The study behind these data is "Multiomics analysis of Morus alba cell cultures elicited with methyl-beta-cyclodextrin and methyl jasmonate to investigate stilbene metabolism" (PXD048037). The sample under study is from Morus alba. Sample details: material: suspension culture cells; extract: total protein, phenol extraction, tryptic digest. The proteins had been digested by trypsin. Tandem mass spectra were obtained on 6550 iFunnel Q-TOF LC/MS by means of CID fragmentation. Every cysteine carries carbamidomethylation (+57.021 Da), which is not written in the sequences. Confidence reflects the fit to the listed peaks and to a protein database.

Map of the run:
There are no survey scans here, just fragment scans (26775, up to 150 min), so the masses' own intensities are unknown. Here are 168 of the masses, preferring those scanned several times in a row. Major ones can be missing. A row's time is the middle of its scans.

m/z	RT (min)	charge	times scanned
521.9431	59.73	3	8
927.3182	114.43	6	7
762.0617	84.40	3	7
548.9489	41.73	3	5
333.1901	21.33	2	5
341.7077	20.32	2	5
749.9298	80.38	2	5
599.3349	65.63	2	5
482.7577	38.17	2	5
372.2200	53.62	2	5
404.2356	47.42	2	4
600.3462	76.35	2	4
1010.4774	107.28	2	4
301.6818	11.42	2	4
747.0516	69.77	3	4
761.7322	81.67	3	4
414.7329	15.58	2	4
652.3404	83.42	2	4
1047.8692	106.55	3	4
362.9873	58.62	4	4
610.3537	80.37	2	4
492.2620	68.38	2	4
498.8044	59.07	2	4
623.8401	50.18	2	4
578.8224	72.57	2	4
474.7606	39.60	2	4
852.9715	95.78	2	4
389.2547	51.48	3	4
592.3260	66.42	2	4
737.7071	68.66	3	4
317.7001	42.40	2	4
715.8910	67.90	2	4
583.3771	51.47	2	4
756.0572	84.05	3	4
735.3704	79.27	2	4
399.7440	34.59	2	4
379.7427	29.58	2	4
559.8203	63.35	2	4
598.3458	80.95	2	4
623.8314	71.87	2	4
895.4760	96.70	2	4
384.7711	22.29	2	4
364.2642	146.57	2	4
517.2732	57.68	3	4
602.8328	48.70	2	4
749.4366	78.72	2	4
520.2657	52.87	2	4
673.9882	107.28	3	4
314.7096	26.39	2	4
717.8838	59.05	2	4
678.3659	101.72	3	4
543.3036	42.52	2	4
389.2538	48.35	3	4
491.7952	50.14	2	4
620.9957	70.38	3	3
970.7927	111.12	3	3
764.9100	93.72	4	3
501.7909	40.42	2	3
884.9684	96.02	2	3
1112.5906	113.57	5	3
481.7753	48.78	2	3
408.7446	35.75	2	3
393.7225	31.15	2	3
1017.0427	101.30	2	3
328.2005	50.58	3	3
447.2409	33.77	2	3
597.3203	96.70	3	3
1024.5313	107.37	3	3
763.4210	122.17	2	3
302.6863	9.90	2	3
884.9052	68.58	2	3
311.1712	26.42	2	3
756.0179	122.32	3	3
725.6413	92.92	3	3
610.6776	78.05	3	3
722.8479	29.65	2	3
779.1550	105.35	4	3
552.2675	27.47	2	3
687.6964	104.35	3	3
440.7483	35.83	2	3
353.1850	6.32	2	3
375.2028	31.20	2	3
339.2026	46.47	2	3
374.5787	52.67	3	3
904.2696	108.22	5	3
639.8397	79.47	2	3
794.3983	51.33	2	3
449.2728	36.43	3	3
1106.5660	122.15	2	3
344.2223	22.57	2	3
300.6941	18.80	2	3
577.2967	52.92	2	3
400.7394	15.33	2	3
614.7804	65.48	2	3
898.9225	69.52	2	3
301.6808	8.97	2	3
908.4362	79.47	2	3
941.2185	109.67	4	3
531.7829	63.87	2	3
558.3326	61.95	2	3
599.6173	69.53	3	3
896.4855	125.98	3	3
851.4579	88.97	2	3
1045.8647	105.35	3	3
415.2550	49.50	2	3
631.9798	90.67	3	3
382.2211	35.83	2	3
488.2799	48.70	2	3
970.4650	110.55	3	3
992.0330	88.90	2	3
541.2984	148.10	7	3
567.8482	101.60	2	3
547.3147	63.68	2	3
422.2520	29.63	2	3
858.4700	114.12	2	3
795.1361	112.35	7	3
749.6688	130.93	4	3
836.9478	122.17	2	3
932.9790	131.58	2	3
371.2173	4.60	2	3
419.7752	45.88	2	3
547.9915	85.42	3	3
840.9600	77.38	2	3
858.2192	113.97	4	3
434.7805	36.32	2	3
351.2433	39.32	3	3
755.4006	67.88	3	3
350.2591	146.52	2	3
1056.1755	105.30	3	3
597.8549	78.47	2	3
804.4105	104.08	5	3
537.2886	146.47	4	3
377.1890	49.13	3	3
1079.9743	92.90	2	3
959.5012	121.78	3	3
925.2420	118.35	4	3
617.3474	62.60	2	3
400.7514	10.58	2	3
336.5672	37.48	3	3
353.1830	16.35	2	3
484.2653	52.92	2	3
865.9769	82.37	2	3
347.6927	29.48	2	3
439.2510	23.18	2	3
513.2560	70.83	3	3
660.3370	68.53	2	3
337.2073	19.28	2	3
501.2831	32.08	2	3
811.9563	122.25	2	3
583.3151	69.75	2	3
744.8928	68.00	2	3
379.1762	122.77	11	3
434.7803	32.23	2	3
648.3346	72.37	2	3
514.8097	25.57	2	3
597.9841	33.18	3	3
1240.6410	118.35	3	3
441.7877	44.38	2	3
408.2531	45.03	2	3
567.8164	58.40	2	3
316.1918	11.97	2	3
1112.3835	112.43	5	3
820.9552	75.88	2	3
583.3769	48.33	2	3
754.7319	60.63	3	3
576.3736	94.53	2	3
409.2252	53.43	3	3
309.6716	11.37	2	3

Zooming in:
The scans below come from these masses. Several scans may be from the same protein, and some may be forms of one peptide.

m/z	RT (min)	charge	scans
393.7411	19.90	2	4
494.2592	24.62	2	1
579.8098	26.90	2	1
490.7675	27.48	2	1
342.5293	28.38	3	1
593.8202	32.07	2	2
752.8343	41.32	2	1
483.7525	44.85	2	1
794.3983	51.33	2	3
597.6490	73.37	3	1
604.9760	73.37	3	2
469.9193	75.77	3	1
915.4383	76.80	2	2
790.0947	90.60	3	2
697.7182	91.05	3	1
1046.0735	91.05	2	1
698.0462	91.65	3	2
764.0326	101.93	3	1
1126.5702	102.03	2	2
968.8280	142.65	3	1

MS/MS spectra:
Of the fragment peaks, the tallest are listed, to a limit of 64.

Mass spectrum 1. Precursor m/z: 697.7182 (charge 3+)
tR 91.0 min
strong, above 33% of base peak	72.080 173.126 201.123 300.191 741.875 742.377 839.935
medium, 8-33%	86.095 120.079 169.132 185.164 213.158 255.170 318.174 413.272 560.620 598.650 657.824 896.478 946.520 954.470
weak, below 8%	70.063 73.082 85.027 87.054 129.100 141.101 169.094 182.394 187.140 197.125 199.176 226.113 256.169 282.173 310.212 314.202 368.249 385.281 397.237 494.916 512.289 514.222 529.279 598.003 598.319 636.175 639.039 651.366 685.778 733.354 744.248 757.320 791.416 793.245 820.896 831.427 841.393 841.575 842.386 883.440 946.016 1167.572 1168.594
Sequence: SLVLPVPAFNVINGGSHAGNK
Assignment confidence: high
Runners-up: none
Interpreted peaks:
70.063 → imm. P
72.080 → imm. V
73.082 → imm. V isotope
86.095 → imm. L/I
87.054 → imm. N
120.079 → imm. F
173.126 → a2
185.164 → internal LV-CO
201.123 → b2
213.158 → internal LV
300.191 → b3
310.212 → internal VLP
318.174 → y3
385.281 → a4
413.272 → b4
512.289 → internal PVPAF
529.279 → internal PAFNV
657.824 → y13++
733.354 → y15-NH3++
741.875 → y15++
742.377 → y15++ isotope
791.416 → y16++
831.427 → y17-NH3++
839.935 → y17++
841.393 → y9
896.478 → y18++
946.016 → y19++
946.520 → y19++ isotope
954.470 → y10
1167.572 → y12

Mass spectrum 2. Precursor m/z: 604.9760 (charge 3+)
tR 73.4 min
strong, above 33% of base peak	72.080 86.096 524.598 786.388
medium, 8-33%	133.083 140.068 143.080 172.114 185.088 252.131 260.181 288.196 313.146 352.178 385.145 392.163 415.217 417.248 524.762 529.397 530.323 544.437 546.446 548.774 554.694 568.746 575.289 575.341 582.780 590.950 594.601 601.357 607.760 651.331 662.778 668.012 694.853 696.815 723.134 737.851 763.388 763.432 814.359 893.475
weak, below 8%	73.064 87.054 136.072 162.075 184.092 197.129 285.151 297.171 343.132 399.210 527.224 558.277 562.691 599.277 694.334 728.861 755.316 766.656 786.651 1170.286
Sequence: AAVPSGASTGVYEALELR, carrying a sodium ion in place of a proton (+21.982 Da) at an undetermined site
Assignment confidence: low
Runners-up: none
Interpreted peaks:
72.080 → imm. V
86.096 → imm. L/I
136.072 → imm. Y
143.080 → b2
288.196 → y2
313.146 → internal PSGA
417.248 → y3
530.323 → y4
601.357 → y5
694.334 → y13++
728.861 → y14-H2O++
737.851 → y14++
786.388 → y15++

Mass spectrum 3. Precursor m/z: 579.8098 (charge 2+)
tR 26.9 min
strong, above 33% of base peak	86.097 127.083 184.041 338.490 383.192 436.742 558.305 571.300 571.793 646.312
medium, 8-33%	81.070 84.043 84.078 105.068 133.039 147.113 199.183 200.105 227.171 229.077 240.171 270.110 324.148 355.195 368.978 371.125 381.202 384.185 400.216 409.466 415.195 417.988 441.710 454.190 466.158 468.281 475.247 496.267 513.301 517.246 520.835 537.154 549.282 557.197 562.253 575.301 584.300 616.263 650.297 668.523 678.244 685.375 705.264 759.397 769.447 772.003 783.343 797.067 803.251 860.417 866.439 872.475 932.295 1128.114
Sequence: K(carb)DLIGNAQEK
Assignment confidence: medium
Runners-up: (carb)-KDLIGNAQEK (very low)
Interpreted peaks (first sequence):
84.043 → imm. E-H2O
86.097 → imm. L/I
147.113 → y1
270.110 → b2-NH3
383.192 → b3-NH3
400.216 → b3
436.742 → y8++
475.247 → y4
496.267 → b4-NH3
513.301 → b4
571.300 → precursor-NH3++
646.312 → y6
759.397 → y7
866.439 → b8-NH3
872.475 → y8

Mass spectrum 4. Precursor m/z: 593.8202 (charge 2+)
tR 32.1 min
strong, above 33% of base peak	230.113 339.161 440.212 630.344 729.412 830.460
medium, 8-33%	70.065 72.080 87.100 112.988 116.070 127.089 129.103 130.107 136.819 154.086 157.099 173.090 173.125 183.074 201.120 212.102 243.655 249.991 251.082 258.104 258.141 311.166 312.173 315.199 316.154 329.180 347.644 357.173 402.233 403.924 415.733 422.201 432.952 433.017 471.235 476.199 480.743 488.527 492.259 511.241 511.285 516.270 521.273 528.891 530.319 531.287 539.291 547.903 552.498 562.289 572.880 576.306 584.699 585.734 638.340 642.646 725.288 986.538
Sequence: EAGVTVVESPAK
Assignment confidence: high
Runners-up: none
Interpreted peaks:
70.065 → imm. P
72.080 → imm. V
129.103 → y1-H2O
173.090 → a2
183.074 → b2-H2O
201.120 → y2-NH3
230.113 → a3
258.104 → b3
315.199 → y3
329.180 → a4
339.161 → b4-H2O
357.173 → b4
402.233 → y4
415.733 → y8++
440.212 → b5-H2O
531.287 → y5
539.291 → b6-H2O
630.344 → y6
638.340 → b7-H2O
729.412 → y7
830.460 → y8
986.538 → y10

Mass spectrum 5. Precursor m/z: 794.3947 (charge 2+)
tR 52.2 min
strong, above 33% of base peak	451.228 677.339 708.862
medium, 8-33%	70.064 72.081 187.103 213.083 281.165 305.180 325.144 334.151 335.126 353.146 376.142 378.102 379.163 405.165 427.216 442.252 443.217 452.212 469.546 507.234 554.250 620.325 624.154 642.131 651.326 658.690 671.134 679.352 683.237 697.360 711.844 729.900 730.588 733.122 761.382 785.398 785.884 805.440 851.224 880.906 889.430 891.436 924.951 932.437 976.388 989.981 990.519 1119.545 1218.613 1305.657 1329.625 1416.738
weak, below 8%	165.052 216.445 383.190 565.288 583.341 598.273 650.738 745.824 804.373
Sequence: GNPTVEVDVGLSN(deam)GTK
Assignment confidence: high
Runners-up: none
Interpreted peaks:
70.064 → imm. P
72.081 → imm. V
305.180 → y3
353.146 → b4-NH3
427.216 → internal PTVE
451.228 → b5-H2O
452.212 → b5-NH3
507.234 → y5
598.273 → b6
620.325 → y6
651.326 → y13-H2O++
677.339 → y7
679.352 → b7-H2O
697.360 → b7
708.862 → y14++
785.398 → precursor-H2O++
785.884 → precursor-NH3++
891.436 → y9
990.519 → y10
1119.545 → y11
1218.613 → y12
1416.738 → y14

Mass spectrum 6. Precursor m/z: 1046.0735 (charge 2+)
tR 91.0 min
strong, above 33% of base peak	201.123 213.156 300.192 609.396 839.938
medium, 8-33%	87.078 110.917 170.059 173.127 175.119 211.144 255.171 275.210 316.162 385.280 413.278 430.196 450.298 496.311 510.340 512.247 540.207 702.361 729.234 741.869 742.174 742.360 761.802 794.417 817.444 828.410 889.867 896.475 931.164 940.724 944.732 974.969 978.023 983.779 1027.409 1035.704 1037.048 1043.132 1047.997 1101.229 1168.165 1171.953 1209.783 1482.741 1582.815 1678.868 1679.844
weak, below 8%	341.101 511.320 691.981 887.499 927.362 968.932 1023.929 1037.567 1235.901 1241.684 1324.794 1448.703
Same neutral mass as scan 1, in a different charge state and at about the same time. Shared peaks include scan 1's b2, b3, b4, y15++, y17++ and y18++.
Sequence: SLVLPVPAFNVINGGSHAGNK
Assignment confidence: fairly high
Runners-up: none
Interpreted peaks:
173.127 → a2
201.123 → b2
300.192 → b3
385.280 → a4
413.278 → b4
609.396 → b6
741.869 → y15++
839.938 → y17++
887.499 → b18++
896.475 → y18++
1037.048 → precursor-H2O++
1037.567 → precursor-NH3++
1482.741 → y15
1678.868 → y17

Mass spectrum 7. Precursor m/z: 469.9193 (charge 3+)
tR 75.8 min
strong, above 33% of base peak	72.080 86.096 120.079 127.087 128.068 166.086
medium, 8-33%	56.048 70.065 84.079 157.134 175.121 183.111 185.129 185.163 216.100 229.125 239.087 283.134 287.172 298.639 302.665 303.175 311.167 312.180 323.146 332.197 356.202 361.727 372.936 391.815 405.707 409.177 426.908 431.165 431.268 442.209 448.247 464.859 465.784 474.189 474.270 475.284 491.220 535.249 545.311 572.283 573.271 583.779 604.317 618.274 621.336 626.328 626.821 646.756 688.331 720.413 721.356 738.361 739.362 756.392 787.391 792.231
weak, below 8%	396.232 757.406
Sequence: IGSAMLDVFK(carb)QR
Assignment confidence: low
Runners-up: none
Interpreted peaks:
72.080 → imm. V
86.096 → imm. L/I
120.079 → imm. F
175.121 → y1
229.125 → y3-NH3++
302.665 → y4-NH3++
303.175 → y2
311.167 → b4-H2O
442.209 → b5-H2O
474.270 → y3
604.317 → y4-NH3
621.336 → y4
688.331 → b7
720.413 → y5
787.391 → b8

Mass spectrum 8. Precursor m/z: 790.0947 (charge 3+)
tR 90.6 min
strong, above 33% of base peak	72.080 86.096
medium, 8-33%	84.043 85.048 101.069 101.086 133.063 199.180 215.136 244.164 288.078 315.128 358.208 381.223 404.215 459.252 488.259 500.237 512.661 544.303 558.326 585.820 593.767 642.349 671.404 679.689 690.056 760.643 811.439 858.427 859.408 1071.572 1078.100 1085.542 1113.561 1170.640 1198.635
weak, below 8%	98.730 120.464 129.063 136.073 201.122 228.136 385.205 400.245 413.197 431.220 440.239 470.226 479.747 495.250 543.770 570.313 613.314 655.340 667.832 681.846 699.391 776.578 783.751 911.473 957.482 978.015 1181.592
Sequence: LTSEIGEQVQIVGDDLLVTNPK
Assignment confidence: high
Runners-up: none
Interpreted peaks:
72.080 → imm. V
84.043 → imm. E-H2O
86.096 → imm. L/I
101.069 → imm. Q
201.122 → internal VT
215.136 → b2
228.136 → internal QV
244.164 → y2
315.128 → internal GEQ
358.208 → y3
385.205 → internal IVGD
413.197 → b4-H2O
431.220 → b4
459.252 → y4
544.303 → b5
558.326 → y5
585.820 → y11++
671.404 → y6
811.439 → y15-NH3++
858.427 → b8
957.482 → b9
1071.572 → y10
1085.542 → b10
1170.640 → y11
1181.592 → b11-NH3
1198.635 → b11

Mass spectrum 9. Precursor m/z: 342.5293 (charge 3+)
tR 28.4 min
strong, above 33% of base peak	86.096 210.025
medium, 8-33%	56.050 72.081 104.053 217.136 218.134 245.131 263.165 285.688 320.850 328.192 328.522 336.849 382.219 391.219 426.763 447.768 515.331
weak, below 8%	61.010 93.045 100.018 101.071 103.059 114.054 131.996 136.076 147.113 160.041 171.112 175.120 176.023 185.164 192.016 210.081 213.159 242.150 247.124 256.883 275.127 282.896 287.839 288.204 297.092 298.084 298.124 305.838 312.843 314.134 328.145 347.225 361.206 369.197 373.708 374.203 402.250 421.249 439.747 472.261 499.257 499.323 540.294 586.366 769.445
Sequence: MLQLK(carb)GHR
Assignment confidence: very low
Runners-up: none
Interpreted peaks:
86.096 → imm. L/I
101.071 → imm. Q
104.053 → imm. M
175.120 → y1
217.136 → a2
245.131 → b2
336.849 → precursor-NH3+++
369.197 → y3
391.219 → y6++
447.768 → y7++
540.294 → y4

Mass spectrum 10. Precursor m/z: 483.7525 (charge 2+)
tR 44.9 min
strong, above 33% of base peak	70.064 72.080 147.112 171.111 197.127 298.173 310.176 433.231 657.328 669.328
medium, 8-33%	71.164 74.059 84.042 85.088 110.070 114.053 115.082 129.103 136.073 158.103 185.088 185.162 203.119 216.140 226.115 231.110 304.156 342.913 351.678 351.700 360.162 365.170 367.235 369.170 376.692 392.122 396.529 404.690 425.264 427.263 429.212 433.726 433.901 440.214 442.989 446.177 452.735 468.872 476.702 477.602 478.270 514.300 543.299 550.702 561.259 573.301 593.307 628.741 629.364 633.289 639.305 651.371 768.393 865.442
Sequence: TPVMLDYK
Assignment confidence: high
Runners-up: none
Interpreted peaks:
70.064 → imm. P
72.080 → imm. V
74.059 → a1
129.103 → y1-H2O
136.073 → imm. Y
147.112 → y1
171.111 → a2
197.127 → internal PV
298.173 → b3
310.176 → y2
429.212 → b4
433.231 → y7++
639.305 → b6-H2O
657.328 → b6
669.328 → y5
768.393 → y6
865.442 → y7

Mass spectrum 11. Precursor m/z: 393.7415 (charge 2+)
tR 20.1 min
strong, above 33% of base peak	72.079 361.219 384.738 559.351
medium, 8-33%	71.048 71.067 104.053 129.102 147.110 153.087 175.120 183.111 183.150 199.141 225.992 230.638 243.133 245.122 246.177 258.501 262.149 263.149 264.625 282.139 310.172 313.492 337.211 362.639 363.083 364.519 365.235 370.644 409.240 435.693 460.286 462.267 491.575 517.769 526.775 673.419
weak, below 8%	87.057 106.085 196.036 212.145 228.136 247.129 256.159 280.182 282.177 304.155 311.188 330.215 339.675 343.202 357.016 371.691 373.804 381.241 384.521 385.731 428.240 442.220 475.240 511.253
Sequence: QVVVVSR
Assignment confidence: fairly high
Runners-up: none
Interpreted peaks:
72.079 → imm. V
175.120 → y1
228.136 → b2
245.122 → y2-NH3
262.149 → y2
280.182 → y5++
310.172 → b3-NH3
361.219 → y3
384.738 → precursor-H2O++
409.240 → b4-NH3
460.286 → y4
559.351 → y5

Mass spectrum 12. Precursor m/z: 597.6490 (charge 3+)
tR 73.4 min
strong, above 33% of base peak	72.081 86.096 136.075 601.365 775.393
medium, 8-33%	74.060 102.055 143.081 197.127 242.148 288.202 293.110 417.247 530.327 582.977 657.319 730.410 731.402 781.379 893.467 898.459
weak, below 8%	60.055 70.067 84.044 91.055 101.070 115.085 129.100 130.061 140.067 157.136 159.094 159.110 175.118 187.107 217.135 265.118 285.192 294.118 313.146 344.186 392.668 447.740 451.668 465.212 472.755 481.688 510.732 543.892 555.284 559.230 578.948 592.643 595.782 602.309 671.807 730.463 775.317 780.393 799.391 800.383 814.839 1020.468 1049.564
Sequence: AAVPSGASTGVYEALELR
Assignment confidence: high
Runners-up: none
Interpreted peaks:
72.081 → imm. V
74.060 → imm. T
84.044 → imm. E-H2O
86.096 → imm. L/I
102.055 → imm. E
115.085 → a2
136.075 → imm. Y
143.081 → b2
175.118 → y1
197.127 → internal VP
242.148 → b3
265.118 → internal YE-CO
288.202 → y2
293.110 → internal YE
417.247 → y3
530.327 → y4
601.365 → y5
730.410 → y6
775.393 → y15++
781.379 → b10-H2O
799.391 → b10
893.467 → y7
898.459 → b11
1049.564 → y9

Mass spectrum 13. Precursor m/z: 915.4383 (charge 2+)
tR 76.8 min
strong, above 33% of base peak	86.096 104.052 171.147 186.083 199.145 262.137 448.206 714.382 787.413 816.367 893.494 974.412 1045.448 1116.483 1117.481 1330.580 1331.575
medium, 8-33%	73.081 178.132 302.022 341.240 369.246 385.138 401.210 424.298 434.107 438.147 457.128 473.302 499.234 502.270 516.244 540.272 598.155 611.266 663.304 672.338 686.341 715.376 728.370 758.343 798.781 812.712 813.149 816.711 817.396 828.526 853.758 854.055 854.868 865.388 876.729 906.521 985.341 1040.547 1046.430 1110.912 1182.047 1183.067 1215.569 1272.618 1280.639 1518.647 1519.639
Sequence: VVIGMDVAASEFYGEDK
Assignment confidence: high
Runners-up: none
Interpreted peaks:
86.096 → imm. L/I
104.052 → imm. M
171.147 → a2
199.145 → b2
262.137 → y2
369.246 → b4
448.206 → y4
611.266 → y5
714.382 → b7
758.343 → y6
816.367 → y15++
974.412 → y8
1045.448 → y9
1116.483 → y10
1117.481 → y10 isotope
1215.569 → y11
1330.580 → y12
1331.575 → y12 isotope
1518.647 → y14
1519.639 → y14 isotope

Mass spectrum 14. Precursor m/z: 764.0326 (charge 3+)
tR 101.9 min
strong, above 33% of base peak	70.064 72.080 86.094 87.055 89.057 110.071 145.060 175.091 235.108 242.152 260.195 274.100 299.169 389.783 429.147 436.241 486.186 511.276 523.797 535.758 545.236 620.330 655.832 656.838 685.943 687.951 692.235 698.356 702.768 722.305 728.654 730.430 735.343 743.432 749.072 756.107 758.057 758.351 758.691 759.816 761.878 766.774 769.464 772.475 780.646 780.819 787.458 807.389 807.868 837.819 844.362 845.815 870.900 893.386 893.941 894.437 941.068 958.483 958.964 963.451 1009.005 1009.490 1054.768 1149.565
Sequence: SGETEDTFIADLSVGLATGQIK and a potassium ion in place of a proton (+37.956 Da), position not fixed by the fragments
Assignment confidence: very low
Runners-up: none
Interpreted peaks:
72.080 → imm. V
86.094 → imm. L/I
145.060 → b2
260.195 → y2
274.100 → b3
299.169 → internal GQI
486.186 → b5-H2O
620.330 → y12++
655.832 → y13++
730.430 → y7
758.351 → precursor-NH3+++
758.691 → precursor-NH3+++ isotope
769.464 → y8-H2O
787.458 → y8
893.941 → y17++
894.437 → y17++ isotope
958.483 → y18++
1009.005 → y19++

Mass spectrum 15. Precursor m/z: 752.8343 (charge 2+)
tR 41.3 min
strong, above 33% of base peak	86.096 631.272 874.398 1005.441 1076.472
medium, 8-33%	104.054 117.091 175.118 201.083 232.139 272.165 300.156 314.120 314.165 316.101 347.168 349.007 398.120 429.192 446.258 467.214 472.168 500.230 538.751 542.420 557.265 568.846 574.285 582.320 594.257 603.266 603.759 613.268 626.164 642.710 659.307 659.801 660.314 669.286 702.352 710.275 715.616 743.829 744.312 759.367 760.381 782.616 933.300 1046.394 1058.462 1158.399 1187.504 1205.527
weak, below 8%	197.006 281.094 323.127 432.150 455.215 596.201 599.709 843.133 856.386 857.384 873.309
Sequence: DAIEAMN(deam)GQNLDGR
Assignment confidence: high
Runners-up: none
Interpreted peaks:
86.096 → imm. L/I
104.054 → imm. M
175.118 → y1
232.139 → y2
272.165 → a3
300.156 → b3
347.168 → y3
429.192 → b4
432.150 → internal MN(deam)GQ
500.230 → b5
538.751 → y10++
557.265 → y5-NH3
574.285 → y5
594.257 → y11-H2O++
603.266 → y11++
613.268 → b6-H2O
631.272 → b6
659.801 → y12++
702.352 → y6
743.829 → precursor-H2O++
744.312 → precursor-NH3++
759.367 → y7
856.386 → y8-H2O
857.384 → y8-NH3
874.398 → y8
1005.441 → y9
1058.462 → y10-H2O
1076.472 → y10
1187.504 → y11-H2O
1205.527 → y11

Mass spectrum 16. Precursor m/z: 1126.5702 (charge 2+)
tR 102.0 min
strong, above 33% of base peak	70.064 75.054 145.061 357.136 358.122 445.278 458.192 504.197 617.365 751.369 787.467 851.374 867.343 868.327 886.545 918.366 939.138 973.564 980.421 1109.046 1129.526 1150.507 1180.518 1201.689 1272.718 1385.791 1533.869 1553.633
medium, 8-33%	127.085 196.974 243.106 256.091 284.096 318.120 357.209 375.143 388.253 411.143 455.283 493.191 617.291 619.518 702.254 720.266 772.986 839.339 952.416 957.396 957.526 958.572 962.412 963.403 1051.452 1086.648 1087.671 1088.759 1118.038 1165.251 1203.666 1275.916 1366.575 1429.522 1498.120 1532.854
Sequence: SGETEDTFIADLSVGLATGQIK
Assignment confidence: high
Runners-up: none
Interpreted peaks:
145.061 → b2
256.091 → b3-H2O
357.136 → b4-H2O
388.253 → y3
445.278 → y4
493.191 → internal EDTF
504.197 → b5
617.365 → y6
702.254 → b7-H2O
720.266 → b7
787.467 → y8
839.339 → a8
867.343 → b8
886.545 → y9
962.412 → b9-H2O
973.564 → y10
980.421 → b9
1051.452 → b10
1086.648 → y11
1118.038 → precursor-NH3++
1201.689 → y12
1272.718 → y13
1366.575 → b13
1385.791 → y14
1532.854 → y15
1533.869 → y15 isotope

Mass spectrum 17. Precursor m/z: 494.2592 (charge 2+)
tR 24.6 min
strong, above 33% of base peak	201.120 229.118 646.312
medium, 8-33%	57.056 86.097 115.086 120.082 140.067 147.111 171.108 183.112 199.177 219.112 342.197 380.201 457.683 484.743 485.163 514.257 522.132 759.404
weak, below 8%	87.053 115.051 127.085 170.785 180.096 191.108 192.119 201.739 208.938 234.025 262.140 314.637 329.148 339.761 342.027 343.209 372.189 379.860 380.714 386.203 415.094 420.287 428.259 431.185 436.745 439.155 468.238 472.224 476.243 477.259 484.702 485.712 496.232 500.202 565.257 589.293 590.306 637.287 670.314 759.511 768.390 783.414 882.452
Sequence: DLIGNAQEK
Assignment confidence: high
Runners-up: none
Interpreted peaks:
86.097 → imm. L/I
147.111 → y1
201.120 → a2
229.118 → b2
342.197 → b3
380.201 → y7++
386.203 → y3-H2O
436.745 → y8++
496.232 → b5-NH3
589.293 → y5
646.312 → y6
759.404 → y7

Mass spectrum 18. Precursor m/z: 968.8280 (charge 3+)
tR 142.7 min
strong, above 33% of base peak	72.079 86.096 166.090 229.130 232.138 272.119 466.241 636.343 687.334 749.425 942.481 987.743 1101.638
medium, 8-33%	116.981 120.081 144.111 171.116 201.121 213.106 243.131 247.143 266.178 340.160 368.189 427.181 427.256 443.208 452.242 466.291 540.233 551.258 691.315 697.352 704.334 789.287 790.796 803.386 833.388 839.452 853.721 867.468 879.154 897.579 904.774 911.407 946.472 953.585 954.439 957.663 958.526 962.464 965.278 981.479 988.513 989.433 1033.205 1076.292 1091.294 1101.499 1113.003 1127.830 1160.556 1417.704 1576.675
Sequence: QGNIQYVEDIAEGLESGPAALIGLFSGR
Assignment confidence: fairly high
Runners-up: none
Interpreted peaks:
72.079 → imm. V
86.096 → imm. L/I
120.081 → imm. F
232.138 → y2
466.241 → y4
636.343 → y6
704.334 → b6
749.425 → y7
1101.638 → y11
1160.556 → b10

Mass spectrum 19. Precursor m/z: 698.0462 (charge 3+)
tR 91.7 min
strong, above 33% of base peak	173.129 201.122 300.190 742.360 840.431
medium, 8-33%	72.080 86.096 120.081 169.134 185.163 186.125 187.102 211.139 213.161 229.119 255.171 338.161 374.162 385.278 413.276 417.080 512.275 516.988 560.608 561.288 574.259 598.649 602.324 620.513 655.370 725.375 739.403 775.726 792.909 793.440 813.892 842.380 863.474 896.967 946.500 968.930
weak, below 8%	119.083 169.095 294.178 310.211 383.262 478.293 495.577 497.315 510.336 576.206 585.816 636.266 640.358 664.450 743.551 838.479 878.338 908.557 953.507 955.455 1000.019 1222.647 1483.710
Relative to scan 1, this peptide measures about 0.98 Da heavier. Shared peaks include scan 1's b2, b3 and b4. Moved by the same mass, divided by the ion's charge: scan 1's y9 to 842.380, y10 to 955.455, y15++ to 742.360, y17++ to 840.431, y18++ to 896.967.
Sequence: SLVLPVPAFNVIN(deam)GGSHAGNK
Assignment confidence: medium
Runners-up: SLVLPVPAFNVINGGSHAGN(deam)K (very low)
Interpreted peaks (first sequence):
72.080 → imm. V
86.096 → imm. L/I
120.081 → imm. F
169.095 → internal PA
173.129 → a2
185.163 → internal LV-CO
201.122 → b2
213.161 → internal LV
229.119 → internal IN(deam)
294.178 → internal PVP
300.190 → b3
310.211 → internal VLP
385.278 → a4
413.276 → b4
510.336 → b5
742.360 → y15++
840.431 → y17++
842.380 → y9
896.967 → y18++
946.500 → y19++
955.455 → y10
1483.710 → y15

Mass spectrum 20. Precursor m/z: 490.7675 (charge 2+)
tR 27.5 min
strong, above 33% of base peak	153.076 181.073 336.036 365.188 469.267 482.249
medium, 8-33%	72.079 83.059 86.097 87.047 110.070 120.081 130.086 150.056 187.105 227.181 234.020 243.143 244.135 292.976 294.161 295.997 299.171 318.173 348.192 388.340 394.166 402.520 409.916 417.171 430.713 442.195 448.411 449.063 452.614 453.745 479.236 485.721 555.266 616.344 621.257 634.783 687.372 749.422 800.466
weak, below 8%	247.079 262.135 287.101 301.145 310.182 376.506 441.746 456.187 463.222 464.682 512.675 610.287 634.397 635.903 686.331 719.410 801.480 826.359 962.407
Sequence: (carb)-HIANLAGNK
Assignment confidence: fairly high
Runners-up: none
Interpreted peaks:
86.097 → imm. L/I
110.070 → imm. H
130.086 → y1-NH3
153.076 → a1
181.073 → b1
243.143 → y5-NH3++
294.161 → b2
299.171 → internal IAN
301.145 → y3-NH3
318.173 → y3
365.188 → b3
479.236 → b4
482.249 → precursor-NH3++
616.344 → y6
687.372 → y7
800.466 → y8

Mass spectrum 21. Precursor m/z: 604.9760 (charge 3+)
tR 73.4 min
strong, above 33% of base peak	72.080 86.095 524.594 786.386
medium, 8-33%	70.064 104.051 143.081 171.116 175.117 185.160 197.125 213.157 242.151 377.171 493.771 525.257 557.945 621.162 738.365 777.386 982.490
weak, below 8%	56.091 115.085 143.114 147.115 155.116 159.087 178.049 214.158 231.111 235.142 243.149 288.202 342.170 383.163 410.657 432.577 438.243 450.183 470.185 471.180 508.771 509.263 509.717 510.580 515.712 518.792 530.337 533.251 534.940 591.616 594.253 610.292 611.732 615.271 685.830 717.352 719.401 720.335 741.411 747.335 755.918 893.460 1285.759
Sequence: unassigned

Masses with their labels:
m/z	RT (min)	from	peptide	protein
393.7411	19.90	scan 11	QVVVVSR	NADP-dependent alkenal double bond reductase P2 (W9S476)
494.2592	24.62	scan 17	DLIGNAQEK	Phosphoserine aminotransferase (W9SMR2)
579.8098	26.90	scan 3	K(carb)DLIGNAQEK (site uncertain)	Phosphoserine aminotransferase (W9SMR2)
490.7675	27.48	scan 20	(carb)-HIANLAGNK	a variant or close relative of phosphopyruvate hydratase (W9RDF9)
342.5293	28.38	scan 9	MLQLK(carb)GHR (only a guess)	Phosphoserine aminotransferase (W9SMR2), if the peptide is right
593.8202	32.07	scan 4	EAGVTVVESPAK	Succinyl-CoA ligase [ADP-forming] subunit alpha-1 (W9QCQ9)
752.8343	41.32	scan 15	DAIEAMN(deam)GQNLDGR	Glycine-rich RNA-binding protein 7 (W9QGZ6)
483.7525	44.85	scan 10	TPVMLDYK	Phosphoserine aminotransferase (W9SMR2)
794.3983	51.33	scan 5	GNPTVEVDVGLSN(deam)GTK	phosphopyruvate hydratase (W9RDF9)
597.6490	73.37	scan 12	AAVPSGASTGVYEALELR	phosphopyruvate hydratase (W9RDF9)
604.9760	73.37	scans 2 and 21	AAVPSGASTGVYEALELR and a sodium ion in place of a proton (+21.982 Da), position not fixed by the fragments (only a guess)	phosphopyruvate hydratase (W9RDF9), if the peptide is right
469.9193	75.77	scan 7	IGSAMLDVFK(carb)QR (only a guess)	Succinyl-CoA ligase [ADP-forming] subunit alpha-1 (W9QCQ9), if the peptide is right
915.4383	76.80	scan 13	VVIGMDVAASEFYGEDK	phosphopyruvate hydratase (W9RDF9)
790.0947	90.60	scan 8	LTSEIGEQVQIVGDDLLVTNPK	phosphopyruvate hydratase (W9RDF9)
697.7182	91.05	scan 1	SLVLPVPAFNVINGGSHAGNK	phosphopyruvate hydratase (W9RDF9)
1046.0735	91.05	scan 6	SLVLPVPAFNVINGGSHAGNK	phosphopyruvate hydratase (W9RDF9)
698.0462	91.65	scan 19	SLVLPVPAFNVIN(deam)GGSHAGNK (uncertain)	phosphopyruvate hydratase (W9RDF9), if the peptide is right
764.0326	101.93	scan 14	SGETEDTFIADLSVGLATGQIK with a potassium ion in place of a proton (+37.956 Da) (unlocalised) (only a guess)	phosphopyruvate hydratase (W9RDF9), if the peptide is right
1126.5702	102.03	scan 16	SGETEDTFIADLSVGLATGQIK	phosphopyruvate hydratase (W9RDF9)
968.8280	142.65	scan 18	QGNIQYVEDIAEGLESGPAALIGLFSGR	NADP-dependent alkenal double bond reductase P2 (W9S476)

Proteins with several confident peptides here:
- Scans 1, 5, 6, 8, 12, 13, 16 and 20: 7 peptides of phosphopyruvate hydratase (L484_003561, W9RDF9, Morus notabilis) or of its close relatives. Scans 2, 14 and 19 may belong here too.
- Scans 3, 10 and 17: 3 peptides of Phosphoserine aminotransferase (L484_026578, W9SMR2, Morus notabilis). These scans cover residues 271-288 of its 422 residues. Scan 9 may belong here too.
- Scans 11 and 18: 2 peptides of NADP-dependent alkenal double bond reductase P2 (L484_020362, W9S476, Morus notabilis). These scans cover residues 305-332 and 337-343 of its 344 residues.